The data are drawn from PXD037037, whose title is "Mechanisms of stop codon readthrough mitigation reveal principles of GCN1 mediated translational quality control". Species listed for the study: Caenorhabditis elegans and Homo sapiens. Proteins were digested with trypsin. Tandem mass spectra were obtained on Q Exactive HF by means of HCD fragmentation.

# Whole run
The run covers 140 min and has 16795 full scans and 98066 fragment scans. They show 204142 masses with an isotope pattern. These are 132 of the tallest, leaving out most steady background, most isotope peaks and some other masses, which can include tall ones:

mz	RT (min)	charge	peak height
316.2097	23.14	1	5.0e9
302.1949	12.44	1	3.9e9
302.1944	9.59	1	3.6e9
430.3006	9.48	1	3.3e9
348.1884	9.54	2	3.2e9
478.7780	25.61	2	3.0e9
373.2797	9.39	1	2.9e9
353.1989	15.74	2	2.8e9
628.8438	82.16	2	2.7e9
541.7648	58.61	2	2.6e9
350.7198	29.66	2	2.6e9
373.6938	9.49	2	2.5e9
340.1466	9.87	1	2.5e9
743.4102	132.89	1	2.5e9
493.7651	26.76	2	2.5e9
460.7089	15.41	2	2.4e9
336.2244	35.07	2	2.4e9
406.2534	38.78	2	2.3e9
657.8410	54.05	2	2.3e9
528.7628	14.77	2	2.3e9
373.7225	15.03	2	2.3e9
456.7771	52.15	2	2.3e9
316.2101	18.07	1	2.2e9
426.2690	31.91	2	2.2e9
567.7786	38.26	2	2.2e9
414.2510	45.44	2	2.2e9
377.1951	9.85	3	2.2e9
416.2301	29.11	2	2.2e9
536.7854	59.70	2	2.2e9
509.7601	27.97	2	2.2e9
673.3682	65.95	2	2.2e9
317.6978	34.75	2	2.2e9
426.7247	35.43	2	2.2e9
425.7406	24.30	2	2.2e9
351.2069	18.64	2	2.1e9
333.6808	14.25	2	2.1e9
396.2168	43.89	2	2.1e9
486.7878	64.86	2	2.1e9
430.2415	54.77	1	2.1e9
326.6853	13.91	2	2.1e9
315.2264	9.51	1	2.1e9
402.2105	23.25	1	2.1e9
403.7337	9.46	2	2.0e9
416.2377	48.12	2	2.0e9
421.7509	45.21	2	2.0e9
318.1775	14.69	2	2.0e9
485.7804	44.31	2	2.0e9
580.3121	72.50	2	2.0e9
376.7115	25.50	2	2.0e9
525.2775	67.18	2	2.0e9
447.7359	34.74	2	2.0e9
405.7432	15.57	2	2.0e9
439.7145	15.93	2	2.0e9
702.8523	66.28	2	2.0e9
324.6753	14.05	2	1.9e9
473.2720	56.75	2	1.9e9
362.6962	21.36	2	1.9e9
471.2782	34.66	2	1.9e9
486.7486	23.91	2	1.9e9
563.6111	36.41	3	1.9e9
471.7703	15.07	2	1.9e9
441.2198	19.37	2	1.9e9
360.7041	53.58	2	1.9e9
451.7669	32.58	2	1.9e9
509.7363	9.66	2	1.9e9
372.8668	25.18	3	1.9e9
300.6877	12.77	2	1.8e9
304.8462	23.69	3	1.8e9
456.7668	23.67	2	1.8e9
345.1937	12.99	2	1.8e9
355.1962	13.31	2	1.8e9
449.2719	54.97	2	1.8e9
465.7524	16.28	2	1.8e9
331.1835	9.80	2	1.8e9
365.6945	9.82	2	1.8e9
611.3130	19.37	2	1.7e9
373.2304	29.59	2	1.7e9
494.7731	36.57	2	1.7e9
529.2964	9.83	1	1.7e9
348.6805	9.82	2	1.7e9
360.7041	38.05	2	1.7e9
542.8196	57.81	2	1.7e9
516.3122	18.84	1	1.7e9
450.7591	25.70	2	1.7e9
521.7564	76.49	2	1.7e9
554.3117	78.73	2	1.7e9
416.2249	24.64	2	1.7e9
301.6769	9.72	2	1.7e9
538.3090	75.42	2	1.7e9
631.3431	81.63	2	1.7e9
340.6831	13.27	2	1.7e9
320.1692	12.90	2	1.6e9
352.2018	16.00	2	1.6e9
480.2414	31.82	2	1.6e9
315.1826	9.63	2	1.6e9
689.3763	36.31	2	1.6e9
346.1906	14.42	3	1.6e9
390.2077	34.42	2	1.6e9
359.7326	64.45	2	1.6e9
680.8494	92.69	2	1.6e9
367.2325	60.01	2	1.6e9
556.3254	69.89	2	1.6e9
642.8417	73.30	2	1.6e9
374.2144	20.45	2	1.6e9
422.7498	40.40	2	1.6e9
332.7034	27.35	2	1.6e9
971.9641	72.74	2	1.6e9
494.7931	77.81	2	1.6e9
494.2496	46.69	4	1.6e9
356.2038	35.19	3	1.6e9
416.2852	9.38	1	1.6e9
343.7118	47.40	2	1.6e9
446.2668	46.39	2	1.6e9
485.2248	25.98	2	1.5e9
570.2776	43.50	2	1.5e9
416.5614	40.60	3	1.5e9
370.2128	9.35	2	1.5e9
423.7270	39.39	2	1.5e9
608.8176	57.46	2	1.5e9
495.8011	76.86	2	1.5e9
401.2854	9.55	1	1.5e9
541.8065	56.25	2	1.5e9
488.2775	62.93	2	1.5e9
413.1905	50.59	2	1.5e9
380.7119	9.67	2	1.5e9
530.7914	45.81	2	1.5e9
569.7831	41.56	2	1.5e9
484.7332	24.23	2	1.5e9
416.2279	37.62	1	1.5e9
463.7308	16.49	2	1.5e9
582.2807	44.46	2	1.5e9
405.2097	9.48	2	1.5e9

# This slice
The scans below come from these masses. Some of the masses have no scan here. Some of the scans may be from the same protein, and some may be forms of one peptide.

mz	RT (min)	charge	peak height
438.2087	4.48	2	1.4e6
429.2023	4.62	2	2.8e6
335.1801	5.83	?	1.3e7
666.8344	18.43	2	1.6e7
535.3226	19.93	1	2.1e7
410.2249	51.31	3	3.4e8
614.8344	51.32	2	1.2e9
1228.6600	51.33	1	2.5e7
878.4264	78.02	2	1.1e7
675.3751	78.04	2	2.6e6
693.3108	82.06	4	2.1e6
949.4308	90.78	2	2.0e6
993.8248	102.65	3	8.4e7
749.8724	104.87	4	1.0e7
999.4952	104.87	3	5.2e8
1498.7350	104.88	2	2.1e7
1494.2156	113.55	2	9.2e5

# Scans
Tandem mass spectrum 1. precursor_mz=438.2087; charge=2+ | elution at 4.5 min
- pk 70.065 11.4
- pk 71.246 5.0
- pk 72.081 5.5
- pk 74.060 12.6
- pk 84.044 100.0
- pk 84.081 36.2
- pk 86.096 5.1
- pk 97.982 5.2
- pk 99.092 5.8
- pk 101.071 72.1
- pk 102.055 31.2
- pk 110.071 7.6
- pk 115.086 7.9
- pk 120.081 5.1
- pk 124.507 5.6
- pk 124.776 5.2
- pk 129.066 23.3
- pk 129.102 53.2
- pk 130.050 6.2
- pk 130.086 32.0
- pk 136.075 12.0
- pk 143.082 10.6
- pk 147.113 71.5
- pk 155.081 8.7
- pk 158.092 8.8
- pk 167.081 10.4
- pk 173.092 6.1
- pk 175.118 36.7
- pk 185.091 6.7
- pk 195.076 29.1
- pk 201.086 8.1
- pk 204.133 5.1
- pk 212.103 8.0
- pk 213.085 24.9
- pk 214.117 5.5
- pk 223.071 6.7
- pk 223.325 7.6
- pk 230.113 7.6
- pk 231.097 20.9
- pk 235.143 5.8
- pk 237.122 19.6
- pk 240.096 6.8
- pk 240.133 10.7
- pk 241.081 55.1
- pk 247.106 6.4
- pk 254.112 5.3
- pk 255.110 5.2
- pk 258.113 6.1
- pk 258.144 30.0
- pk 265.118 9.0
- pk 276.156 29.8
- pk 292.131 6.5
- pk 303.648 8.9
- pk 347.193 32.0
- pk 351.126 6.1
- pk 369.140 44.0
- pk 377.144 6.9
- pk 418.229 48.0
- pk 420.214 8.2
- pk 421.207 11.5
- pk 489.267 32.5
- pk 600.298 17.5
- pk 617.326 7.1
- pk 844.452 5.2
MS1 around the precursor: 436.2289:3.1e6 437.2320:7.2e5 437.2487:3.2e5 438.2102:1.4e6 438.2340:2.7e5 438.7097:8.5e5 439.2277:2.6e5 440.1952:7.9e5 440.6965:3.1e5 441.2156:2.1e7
Annotation: 147.113: y1 | 276.156: y2 | 347.193: y3 | 418.229: y4 | 489.267: y5 | 617.326: y6 | 129.102: y1-H2O | 130.086: y1-NH3 | 258.144: y2-H2O | 600.298: y6-NH3 | 241.081: b2-H2O | 369.140: b3-H2O | 102.055: a1 | 231.097: a2 | 214.117: int AAA | 84.044: E-H2O immonium | 84.081: K-NH3 immonium | 101.071: Q immonium
Proposed peptides:
  EEQAAAEK: confident
Source protein: Small ribosomal subunit protein uS2 (RPSA, P08865, Homo sapiens) (or a close relative)

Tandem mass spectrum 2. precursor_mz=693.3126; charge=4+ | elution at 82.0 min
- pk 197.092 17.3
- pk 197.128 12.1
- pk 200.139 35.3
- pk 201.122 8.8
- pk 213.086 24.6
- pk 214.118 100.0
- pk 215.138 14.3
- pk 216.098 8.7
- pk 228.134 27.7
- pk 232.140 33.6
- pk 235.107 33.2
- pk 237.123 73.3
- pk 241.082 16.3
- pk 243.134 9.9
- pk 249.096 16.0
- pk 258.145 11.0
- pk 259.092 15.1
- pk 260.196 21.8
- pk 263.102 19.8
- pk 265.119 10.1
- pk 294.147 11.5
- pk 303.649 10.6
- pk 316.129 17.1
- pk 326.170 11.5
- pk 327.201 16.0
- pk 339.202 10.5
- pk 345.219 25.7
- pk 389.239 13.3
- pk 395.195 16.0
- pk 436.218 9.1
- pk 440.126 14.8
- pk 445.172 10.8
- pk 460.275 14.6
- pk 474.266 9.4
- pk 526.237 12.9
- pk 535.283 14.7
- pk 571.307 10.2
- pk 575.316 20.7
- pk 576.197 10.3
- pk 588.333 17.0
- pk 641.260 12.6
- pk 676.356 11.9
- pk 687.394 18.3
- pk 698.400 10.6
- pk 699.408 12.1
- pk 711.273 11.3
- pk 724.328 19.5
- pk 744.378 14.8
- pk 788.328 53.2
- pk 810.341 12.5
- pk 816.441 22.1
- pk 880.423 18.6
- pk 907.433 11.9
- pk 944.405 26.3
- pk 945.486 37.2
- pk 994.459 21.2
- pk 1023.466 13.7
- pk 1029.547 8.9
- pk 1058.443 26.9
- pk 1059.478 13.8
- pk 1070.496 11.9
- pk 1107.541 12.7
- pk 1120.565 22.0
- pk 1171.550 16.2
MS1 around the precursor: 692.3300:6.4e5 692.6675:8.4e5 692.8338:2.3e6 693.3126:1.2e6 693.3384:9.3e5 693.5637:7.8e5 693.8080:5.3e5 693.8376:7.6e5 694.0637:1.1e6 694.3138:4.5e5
Annotation: 389.239: y3 | 744.378: y6 | 907.433: y14²⁺ | 711.273: b5 | 810.341: b6 | 258.145: y2-H2O | 249.096: b2-H2O
Proposed peptides:
  EHPW[+31.9898]EVM[+15.9949]PDLYFYRDPEEIEK: possible
Source protein: Small ribosomal subunit protein uS2 (RPSA, P08865, Homo sapiens) (or a close relative), if the peptide is right

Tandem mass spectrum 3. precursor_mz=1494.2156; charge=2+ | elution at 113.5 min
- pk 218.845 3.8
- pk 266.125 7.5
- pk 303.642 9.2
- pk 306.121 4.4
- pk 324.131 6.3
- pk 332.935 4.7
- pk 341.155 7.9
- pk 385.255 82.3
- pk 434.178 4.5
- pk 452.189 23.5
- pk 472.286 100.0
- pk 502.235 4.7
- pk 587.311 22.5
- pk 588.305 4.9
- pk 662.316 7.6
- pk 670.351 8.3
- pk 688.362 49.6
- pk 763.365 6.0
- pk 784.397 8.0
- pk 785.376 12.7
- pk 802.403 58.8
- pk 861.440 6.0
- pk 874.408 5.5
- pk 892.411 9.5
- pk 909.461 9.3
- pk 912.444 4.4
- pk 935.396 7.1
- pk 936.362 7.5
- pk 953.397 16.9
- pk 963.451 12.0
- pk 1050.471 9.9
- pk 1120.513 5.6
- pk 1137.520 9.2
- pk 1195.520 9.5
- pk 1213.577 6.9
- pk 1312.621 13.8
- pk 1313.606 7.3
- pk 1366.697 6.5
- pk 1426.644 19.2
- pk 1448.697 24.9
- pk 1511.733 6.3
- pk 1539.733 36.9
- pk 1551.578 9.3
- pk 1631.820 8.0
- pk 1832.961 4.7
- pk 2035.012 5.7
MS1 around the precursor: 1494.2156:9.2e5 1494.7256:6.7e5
Annotation: 385.255: y3 | 472.286: y4 | 587.311: y5 | 688.362: y6 | 802.403: y7 | 953.397: y8 | 1137.520: y10 | 1448.697: y13 | 324.131: b3 | 452.189: b4 | 662.316: b6 | 763.365: b7 | 892.411: b8 | 963.451: b9 | 1050.471: b10 | 1312.621: b12 | 1426.644: b13 | 1539.733: b14 | 2035.012: b19 | 670.351: y6-H2O | 784.397: y7-H2O | 785.376: y7-NH3 | 935.396: y8-H2O | 936.362: y8-NH3 | 306.121: b3-H2O | 434.178: b4-H2O | 874.408: b8-H2O | 1195.520: b11-H2O | 1511.733: a14 | 266.125: int HQ
Proposed peptides:
  ADHQPLTEASYVNLPTIALC[+47.9847]NTDSPLR: probable
Source protein: Small ribosomal subunit protein uS2 (RPSA, P08865, Homo sapiens) (or a close relative)

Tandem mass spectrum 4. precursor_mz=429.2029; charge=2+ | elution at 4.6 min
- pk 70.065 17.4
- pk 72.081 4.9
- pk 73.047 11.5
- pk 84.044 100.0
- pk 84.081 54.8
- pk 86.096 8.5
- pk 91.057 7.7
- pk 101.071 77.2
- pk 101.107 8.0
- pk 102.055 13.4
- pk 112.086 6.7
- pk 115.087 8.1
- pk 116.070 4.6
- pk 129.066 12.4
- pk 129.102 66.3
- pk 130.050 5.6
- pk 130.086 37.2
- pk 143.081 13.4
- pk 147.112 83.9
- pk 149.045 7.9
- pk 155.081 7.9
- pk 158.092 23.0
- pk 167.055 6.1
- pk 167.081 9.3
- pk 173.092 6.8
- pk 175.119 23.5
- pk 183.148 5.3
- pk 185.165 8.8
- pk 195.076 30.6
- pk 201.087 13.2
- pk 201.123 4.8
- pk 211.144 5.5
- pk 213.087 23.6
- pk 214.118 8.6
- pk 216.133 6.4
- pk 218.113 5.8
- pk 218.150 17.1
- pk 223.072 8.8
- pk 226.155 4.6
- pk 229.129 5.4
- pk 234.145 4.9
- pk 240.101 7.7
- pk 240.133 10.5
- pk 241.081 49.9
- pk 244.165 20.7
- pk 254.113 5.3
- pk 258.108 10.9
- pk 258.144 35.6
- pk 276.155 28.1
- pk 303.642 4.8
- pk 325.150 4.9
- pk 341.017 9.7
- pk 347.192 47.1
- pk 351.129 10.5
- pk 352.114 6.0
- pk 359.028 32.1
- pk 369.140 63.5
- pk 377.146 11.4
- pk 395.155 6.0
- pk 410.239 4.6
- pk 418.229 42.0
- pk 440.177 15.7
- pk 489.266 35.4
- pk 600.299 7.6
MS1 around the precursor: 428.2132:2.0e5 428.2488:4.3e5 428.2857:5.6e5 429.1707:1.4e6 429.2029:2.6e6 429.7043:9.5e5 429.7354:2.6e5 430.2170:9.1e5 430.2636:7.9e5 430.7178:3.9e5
Annotation: 147.112: y1 | 276.155: y2 | 347.192: y3 | 418.229: y4 | 489.266: y5 | 241.081: b2 | 369.140: b3 | 440.177: b4 | 129.102: y1-H2O | 130.086: y1-NH3 | 258.144: y2-H2O | 600.299: y6-NH3 | 223.072: b2-H2O | 351.129: b3-H2O | 352.114: b3-NH3 | 102.055: a1 | 213.087: a2 | 115.087: int AA-CO | 143.081: int AA | 173.092: int AE-CO | 201.087: int AE | 214.118: int AAA | 84.044: E-H2O immonium | 84.081: K-NH3 immonium | 101.071: Q immonium | 101.107: K immonium
Proposed peptides:
  EE[-18.0106]QAAAEK: possible
  E[-18.0106]EQAAAEK: possible
Source protein: Small ribosomal subunit protein uS2 (RPSA, P08865, Homo sapiens) (or a close relative)

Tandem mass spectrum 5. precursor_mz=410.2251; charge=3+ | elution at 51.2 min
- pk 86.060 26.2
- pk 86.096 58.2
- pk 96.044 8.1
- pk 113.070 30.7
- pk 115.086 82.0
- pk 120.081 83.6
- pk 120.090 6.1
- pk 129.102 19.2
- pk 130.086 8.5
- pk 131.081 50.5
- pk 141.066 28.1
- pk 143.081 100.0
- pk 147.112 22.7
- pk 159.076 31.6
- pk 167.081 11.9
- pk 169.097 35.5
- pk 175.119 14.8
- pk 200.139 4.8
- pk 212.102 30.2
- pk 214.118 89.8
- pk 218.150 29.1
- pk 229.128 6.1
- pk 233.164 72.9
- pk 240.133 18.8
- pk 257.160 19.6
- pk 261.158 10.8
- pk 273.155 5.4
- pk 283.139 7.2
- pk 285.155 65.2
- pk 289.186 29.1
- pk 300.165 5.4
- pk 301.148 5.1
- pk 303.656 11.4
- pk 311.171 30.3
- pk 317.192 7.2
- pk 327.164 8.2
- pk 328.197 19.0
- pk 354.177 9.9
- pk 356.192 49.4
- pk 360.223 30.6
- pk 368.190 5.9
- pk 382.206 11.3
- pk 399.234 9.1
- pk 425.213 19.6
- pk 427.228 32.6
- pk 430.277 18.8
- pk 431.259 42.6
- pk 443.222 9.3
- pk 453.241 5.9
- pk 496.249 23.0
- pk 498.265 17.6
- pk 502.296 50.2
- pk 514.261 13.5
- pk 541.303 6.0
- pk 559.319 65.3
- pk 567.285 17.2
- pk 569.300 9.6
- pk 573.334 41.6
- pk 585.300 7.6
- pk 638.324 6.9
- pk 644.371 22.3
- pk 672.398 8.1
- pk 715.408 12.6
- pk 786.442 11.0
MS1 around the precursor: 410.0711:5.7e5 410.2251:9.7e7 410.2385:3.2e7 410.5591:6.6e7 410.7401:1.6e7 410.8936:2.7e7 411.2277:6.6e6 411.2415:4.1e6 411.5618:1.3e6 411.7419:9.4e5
Annotation: 175.119: y1 | 644.371: y5 | 715.408: y6 | 786.442: y7 | 301.148: b3 | 443.222: b5 | 514.261: b6 | 585.300: b7 | 212.102: b2-H2O | 283.139: b3-H2O | 354.177: b4-H2O | 425.213: b5-H2O | 496.249: b6-H2O | 567.285: b7-H2O | 273.155: a3 | 86.096: L/I immonium
Proposed peptides:
  QTAAAAALVEQR: probable
Source protein: Apoptotic enhancer 1 protein (ape-1, Q9XVN3, Caenorhabditis elegans)

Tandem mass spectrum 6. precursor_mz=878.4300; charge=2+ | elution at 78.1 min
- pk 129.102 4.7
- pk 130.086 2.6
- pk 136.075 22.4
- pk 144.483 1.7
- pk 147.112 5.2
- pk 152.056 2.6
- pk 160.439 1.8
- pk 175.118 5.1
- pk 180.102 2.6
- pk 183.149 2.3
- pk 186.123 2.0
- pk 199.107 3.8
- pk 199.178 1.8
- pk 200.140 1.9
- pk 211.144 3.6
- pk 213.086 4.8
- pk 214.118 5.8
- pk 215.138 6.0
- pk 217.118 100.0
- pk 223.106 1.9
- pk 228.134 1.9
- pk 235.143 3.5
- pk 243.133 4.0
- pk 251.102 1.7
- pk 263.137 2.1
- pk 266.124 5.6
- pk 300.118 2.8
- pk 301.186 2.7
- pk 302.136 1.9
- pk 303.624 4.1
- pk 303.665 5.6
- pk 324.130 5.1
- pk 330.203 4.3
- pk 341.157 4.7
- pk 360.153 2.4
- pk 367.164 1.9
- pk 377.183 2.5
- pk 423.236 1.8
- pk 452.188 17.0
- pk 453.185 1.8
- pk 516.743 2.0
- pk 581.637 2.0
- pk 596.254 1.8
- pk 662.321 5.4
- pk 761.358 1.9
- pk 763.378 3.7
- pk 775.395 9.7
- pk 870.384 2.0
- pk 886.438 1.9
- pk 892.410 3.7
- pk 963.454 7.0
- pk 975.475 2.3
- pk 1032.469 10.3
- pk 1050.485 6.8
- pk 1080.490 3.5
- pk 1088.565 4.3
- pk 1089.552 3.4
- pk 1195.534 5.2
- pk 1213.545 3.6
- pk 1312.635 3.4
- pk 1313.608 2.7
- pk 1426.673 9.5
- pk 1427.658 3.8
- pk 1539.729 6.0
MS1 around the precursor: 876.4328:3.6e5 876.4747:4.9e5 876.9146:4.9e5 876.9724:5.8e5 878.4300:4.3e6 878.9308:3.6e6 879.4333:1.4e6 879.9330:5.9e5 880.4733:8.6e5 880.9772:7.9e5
Relative to scan 3, the neutral mass is about 1231.57 Da lighter. Recurring here: scan 3's b6, b7, b8, b9, b10, b12, b13 and b14.
Annotation: 217.118: y2 | 330.203: y3 | 324.130: b3 | 452.188: b4 | 662.321: b6 | 763.378: b7 | 892.410: b8 | 963.454: b9 | 1050.485: b10 | 1213.545: b11 | 1312.635: b12 | 1426.673: b13 | 1539.729: b14 | 199.107: y2-H2O | 775.395: y7-H2O | 975.475: y9-H2O | 1032.469: b10-H2O | 516.743: b10-H2O²⁺ | 1195.534: b11-H2O | 761.358: b14-H2O²⁺ | 183.149: int PL-CO | 186.123: int VN-CO | 200.140: int NL-CO | 211.144: int PL | 214.118: int VN | 215.138: int LT | 223.106: int SY-CO | 228.134: int NL | 235.143: int YV-CO | 251.102: int SY | 263.137: int YV | 266.124: int HQ | 302.136: int TEA | 377.183: int YVN | 136.075: Y immonium
Proposed peptides:
  ADHQPLTEASYVNLPT: confident
Source protein: Small ribosomal subunit protein uS2 (RPSA, P08865, Homo sapiens) (or a close relative)

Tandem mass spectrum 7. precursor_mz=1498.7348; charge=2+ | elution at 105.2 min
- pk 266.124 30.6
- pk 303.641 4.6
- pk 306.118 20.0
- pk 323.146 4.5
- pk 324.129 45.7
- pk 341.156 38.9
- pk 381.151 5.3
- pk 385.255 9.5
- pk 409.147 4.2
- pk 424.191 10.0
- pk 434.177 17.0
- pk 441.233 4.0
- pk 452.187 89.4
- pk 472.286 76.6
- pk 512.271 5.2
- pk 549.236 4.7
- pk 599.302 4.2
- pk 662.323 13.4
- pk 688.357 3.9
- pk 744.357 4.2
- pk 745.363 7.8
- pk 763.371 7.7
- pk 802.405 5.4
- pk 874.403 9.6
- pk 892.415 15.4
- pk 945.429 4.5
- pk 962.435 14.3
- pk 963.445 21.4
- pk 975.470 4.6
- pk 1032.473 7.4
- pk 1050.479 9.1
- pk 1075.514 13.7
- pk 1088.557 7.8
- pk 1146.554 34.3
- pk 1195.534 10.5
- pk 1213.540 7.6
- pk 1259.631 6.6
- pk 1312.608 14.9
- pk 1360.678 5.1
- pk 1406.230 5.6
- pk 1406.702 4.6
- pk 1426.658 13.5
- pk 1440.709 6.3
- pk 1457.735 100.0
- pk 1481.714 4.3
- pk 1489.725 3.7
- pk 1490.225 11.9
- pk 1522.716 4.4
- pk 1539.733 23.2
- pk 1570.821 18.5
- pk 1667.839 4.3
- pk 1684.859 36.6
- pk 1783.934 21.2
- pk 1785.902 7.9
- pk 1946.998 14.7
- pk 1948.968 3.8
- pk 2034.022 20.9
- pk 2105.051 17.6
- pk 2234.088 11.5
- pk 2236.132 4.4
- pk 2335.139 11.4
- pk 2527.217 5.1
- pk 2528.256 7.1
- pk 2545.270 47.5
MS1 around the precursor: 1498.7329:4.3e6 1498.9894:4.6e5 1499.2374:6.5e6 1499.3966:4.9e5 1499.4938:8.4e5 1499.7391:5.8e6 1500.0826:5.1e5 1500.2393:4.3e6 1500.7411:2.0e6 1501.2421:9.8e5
Relative to scan 3, the neutral mass is about 9.04 Da heavier. Recurring here: that scan's b10, b12, b13, b14, y3, y4, y6 and y7. Moved by the same mass: scan 3's y8 to 962.435, y10 to 1146.554, y13 to 1457.735.
Annotation: 385.255: y3 | 472.286: y4 | 688.357: y6 | 802.405: y7 | 962.435: y8 | 1075.514: y9 | 1146.554: y10 | 1259.631: y11 | 1360.678: y12 | 1457.735: y13 | 1570.821: y14 | 1684.859: y15 | 1783.934: y16 | 1946.998: y17 | 2034.022: y18 | 2105.051: y19 | 2234.088: y20 | 2335.139: y21 | 2545.270: y23 | 324.129: b3 | 452.187: b4 | 549.236: b5 | 662.323: b6 | 763.371: b7 | 892.415: b8 | 963.445: b9 | 1050.479: b10 | 1213.540: b11 | 1312.608: b12 | 1426.658: b13 | 1539.733: b14 | 1440.709: y13-NH3 | 1667.839: y15-NH3 | 2528.256: y23-NH3 | 306.118: b3-H2O | 434.177: b4-H2O | 745.363: b7-H2O | 874.403: b8-H2O | 945.429: b9-H2O | 1032.473: b10-H2O | 1195.534: b11-H2O | 1522.716: b14-NH3 | 424.191: a4 | 1489.725: prec-H2O²⁺ | 1490.225: prec-NH3²⁺ | 266.124: int HQ | 381.151: int DHQ | 441.233: int PLTE | 512.271: int PLTEA | 599.302: int PLTEAS
Proposed peptides:
  ADHQPLTEASYVNLPTIALC[+57.0215]NTDSPLR: confident
Source protein: Small ribosomal subunit protein uS2 (RPSA, P08865, Homo sapiens) (or a close relative)

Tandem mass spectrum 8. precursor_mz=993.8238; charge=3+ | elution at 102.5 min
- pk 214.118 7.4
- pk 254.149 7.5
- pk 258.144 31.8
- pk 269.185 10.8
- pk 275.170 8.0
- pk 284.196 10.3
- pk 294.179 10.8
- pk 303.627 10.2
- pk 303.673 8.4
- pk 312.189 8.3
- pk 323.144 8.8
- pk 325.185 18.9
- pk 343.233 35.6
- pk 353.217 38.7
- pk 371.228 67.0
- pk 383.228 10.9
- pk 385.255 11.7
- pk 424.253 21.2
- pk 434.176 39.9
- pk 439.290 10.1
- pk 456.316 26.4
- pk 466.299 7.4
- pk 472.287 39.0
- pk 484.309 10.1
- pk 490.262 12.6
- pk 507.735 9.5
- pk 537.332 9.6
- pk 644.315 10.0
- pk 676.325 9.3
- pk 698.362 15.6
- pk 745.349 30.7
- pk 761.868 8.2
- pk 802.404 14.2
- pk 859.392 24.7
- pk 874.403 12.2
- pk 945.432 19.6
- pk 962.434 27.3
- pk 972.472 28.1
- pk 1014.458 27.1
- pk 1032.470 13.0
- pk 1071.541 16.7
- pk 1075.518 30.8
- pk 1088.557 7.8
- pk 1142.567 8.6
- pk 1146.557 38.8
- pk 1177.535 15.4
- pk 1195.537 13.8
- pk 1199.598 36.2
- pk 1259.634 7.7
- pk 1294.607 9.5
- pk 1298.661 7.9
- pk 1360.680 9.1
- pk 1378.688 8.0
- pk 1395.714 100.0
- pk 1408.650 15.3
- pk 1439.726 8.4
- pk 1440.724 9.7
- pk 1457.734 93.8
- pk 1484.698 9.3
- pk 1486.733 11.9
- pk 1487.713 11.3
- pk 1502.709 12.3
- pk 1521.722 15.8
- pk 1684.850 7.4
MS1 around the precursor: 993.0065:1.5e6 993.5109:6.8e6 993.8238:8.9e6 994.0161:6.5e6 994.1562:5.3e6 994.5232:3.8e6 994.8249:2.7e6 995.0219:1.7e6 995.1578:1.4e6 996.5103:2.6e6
Annotation: 385.255: y3 | 472.287: y4 | 802.404: y7 | 962.434: y8 | 1075.518: y9 | 1146.557: y10 | 1259.634: y11 | 1360.680: y12 | 1457.734: y13 | 761.868: b14²⁺ | 1439.726: y13-H2O | 1440.724: y13-NH3 | 434.176: b4-H2O | 644.315: b6-H2O | 874.403: b8-H2O | 945.432: b9-H2O | 1032.470: b10-H2O | 1195.537: b11-H2O | 1294.607: b12-H2O | 294.179: int PLT-H2O | 312.189: int PLT | 383.228: int PTIA
Proposed peptides:
  ADHQPLTEASYVN[-17.0265]LPTIALC[+57.0215]NTDSPLR: possible
Source protein: Small ribosomal subunit protein uS2 (RPSA, P08865, Homo sapiens) (or a close relative), if the peptide is right

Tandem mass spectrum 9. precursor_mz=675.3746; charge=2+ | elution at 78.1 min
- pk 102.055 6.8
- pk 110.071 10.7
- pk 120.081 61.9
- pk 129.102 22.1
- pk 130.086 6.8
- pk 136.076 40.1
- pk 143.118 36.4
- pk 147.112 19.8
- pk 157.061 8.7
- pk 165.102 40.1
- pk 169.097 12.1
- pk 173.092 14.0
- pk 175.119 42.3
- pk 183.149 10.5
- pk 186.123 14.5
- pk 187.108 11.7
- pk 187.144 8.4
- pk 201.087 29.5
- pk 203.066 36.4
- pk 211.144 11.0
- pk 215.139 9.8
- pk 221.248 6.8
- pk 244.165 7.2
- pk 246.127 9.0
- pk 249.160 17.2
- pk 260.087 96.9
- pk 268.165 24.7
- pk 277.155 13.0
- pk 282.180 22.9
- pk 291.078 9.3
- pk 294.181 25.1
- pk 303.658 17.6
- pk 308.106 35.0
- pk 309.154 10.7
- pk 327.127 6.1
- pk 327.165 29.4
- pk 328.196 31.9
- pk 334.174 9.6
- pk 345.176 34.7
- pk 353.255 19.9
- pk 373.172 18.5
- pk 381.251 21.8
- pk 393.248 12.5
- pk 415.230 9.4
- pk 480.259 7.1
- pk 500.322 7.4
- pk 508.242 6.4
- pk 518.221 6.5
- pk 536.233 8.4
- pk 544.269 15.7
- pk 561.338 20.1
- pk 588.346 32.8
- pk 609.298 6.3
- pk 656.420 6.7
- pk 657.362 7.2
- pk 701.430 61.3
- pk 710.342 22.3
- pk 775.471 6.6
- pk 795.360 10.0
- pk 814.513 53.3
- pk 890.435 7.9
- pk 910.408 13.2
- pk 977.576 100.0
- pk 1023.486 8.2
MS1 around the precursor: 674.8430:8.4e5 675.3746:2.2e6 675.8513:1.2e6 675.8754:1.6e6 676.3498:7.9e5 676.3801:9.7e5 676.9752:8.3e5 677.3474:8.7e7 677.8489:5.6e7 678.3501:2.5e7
Annotation: 175.119: y1 | 588.346: y4 | 701.430: y5 | 814.513: y6 | 977.576: y7 | 203.066: b2 | 260.087: b3 | 373.172: b4 | 536.233: b5 | 518.221: b5-H2O | 345.176: a4 | 508.242: a5 | 334.174: int GIY | 136.076: Y immonium
Proposed peptides:
  SDGIYIINLK[+58.0055]R: likely
Source protein: Small ribosomal subunit protein uS2 (RPSA, P08865, Homo sapiens) (or a close relative), if the peptide is right

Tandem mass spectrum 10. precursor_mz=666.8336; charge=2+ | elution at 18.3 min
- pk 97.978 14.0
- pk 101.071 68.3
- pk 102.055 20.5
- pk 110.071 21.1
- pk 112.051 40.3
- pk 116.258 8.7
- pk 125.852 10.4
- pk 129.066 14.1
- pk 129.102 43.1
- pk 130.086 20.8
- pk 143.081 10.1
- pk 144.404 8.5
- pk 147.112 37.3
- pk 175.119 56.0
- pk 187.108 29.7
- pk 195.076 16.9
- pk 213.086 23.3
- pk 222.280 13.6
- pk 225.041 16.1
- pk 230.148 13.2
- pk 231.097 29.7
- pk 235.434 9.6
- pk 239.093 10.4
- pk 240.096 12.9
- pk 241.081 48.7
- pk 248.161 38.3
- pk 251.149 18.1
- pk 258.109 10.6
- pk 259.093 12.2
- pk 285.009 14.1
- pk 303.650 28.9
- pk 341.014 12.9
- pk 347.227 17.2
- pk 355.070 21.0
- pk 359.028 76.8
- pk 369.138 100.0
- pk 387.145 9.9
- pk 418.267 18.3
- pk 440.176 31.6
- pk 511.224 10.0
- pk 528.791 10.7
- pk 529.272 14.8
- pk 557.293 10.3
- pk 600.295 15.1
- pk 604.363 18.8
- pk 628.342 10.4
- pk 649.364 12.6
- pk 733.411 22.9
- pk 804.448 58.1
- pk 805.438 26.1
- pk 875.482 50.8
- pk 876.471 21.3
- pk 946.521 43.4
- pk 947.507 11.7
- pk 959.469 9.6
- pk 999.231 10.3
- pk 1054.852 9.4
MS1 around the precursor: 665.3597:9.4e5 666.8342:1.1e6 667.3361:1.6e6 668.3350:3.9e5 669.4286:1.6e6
Compared with scan 1, this peptide measures about 457.25 Da heavier. Recurring here: that scan's y1. Moved by the same mass: scan 1's y2 to 733.411 (y6 here), y3 to 804.448 (y7 here), y4 to 875.482 (y8 here), y5 to 946.521 (y9 here).
Annotation: 147.112: y1 | 248.161: y2 | 347.227: y3 | 418.267: y4 | 604.363: y5 | 733.411: y6 | 804.448: y7 | 875.482: y8 | 946.521: y9 | 259.093: b2 | 387.145: b3 | 129.102: y1-H2O | 130.086: y1-NH3 | 230.148: y2-H2O | 528.791: y10-H2O²⁺ | 529.272: y10-NH3²⁺ | 241.081: b2-H2O | 369.138: b3-H2O | 440.176: b4-H2O | 102.055: a1 | 231.097: a2 | 143.081: int AA | 240.096: int EQ-H2O | 258.109: int EQ | 101.071: Q immonium
Proposed peptides:
  EEQAAAEK[+58.0055]AVTK: likely
Source protein: Small ribosomal subunit protein uS2 (RPSA, P08865, Homo sapiens) (or a close relative), if the peptide is right

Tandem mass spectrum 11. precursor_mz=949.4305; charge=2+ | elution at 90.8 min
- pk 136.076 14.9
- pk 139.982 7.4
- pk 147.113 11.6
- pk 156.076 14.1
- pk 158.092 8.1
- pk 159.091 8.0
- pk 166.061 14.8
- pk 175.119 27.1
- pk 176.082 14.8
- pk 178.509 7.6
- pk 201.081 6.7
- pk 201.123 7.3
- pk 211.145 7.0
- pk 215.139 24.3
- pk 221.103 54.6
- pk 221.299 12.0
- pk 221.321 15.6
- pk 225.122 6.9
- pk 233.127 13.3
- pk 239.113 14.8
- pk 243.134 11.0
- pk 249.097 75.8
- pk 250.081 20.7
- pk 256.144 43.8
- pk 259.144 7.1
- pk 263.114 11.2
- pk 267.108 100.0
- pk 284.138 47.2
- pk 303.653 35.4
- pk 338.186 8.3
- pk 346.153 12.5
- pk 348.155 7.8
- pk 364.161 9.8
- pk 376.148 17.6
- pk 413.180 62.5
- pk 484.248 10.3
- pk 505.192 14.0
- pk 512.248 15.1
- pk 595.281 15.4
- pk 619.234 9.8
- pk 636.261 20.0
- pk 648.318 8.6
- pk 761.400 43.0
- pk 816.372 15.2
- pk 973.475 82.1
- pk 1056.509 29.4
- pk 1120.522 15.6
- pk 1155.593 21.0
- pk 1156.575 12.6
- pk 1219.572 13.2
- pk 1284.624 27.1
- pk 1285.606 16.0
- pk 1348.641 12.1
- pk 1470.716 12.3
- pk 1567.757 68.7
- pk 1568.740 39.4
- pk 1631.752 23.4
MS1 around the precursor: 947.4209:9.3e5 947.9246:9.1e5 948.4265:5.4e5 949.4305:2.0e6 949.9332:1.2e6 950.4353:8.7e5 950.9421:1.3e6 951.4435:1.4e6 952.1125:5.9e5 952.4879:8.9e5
Annotation: 175.119: y1 | 338.186: y2 | 648.318: y4 | 761.400: y5 | 973.475: y7 | 1120.522: y8 | 1219.572: y9 | 1348.641: y10 | 1631.752: y12 | 816.372: y12²⁺ | 267.108: b2 | 364.161: b3 | 158.092: y1-NH3 | 1056.509: y8-CH4SO | 1284.624: y10-CH4SO | 1567.757: y12-CH4SO | 249.097: b2-H2O | 346.153: b3-H2O | 239.113: a2 | 413.180: int PWE | 512.248: int PWEV | 136.076: Y immonium | 159.091: W immonium
Proposed peptides:
  EHPWEVM[+15.9949]PDLYFYR: confident
Source protein: Small ribosomal subunit protein uS2 (RPSA, P08865, Homo sapiens) (or a close relative)

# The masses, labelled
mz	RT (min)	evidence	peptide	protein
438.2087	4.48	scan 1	EEQAAAEK	RPSA (or a close relative)
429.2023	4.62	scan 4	EE[-18.0106]QAAAEK (site uncertain)	RPSA (or a close relative)
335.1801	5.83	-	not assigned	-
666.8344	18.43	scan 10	EEQAAAEK[+58.0055]AVTK (uncertain)	RPSA (or a close relative), if the peptide is right
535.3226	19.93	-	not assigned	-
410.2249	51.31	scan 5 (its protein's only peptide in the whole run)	QTAAAAALVEQR	ape-1 (rests on one peptide)
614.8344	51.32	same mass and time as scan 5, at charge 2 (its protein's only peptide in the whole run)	QTAAAAALVEQR	ape-1 (rests on one peptide)
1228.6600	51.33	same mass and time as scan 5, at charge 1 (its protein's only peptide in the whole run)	QTAAAAALVEQR	ape-1 (rests on one peptide)
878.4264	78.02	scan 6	ADHQPLTEASYVNLPT	RPSA (or a close relative)
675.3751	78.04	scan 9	SDGIYIINLK[+58.0055]R (uncertain)	RPSA (or a close relative), if the peptide is right
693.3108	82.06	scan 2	EHPW[+31.9898]EVM[+15.9949]PDLYFYRDPEEIEK (only a guess)	RPSA (or a close relative), if the peptide is right
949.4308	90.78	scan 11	EHPWEVM[+15.9949]PDLYFYR	RPSA (or a close relative)
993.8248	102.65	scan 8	ADHQPLTEASYVN[-17.0265]LPTIALC[+57.0215]NTDSPLR (only a guess)	RPSA (or a close relative), if the peptide is right
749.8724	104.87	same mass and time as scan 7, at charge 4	ADHQPLTEASYVNLPTIALC[+57.0215]NTDSPLR	RPSA (or a close relative)
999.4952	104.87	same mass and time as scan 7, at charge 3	ADHQPLTEASYVNLPTIALC[+57.0215]NTDSPLR	RPSA (or a close relative)
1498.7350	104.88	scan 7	ADHQPLTEASYVNLPTIALC[+57.0215]NTDSPLR	RPSA (or a close relative)
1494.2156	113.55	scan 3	ADHQPLTEASYVNLPTIALC[+47.9847]NTDSPLR	RPSA (or a close relative)

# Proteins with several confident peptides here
- Scans 1, 3, 4, 6, 7 and 11: 4 peptides of Small ribosomal subunit protein uS2 (RPSA, P08865, Homo sapiens). These scans cover residues 129-155, 192-205 and 213-220 of its 295 residues. Each could also come from a close relative. Scans 2, 8, 9 and 10 may belong here too.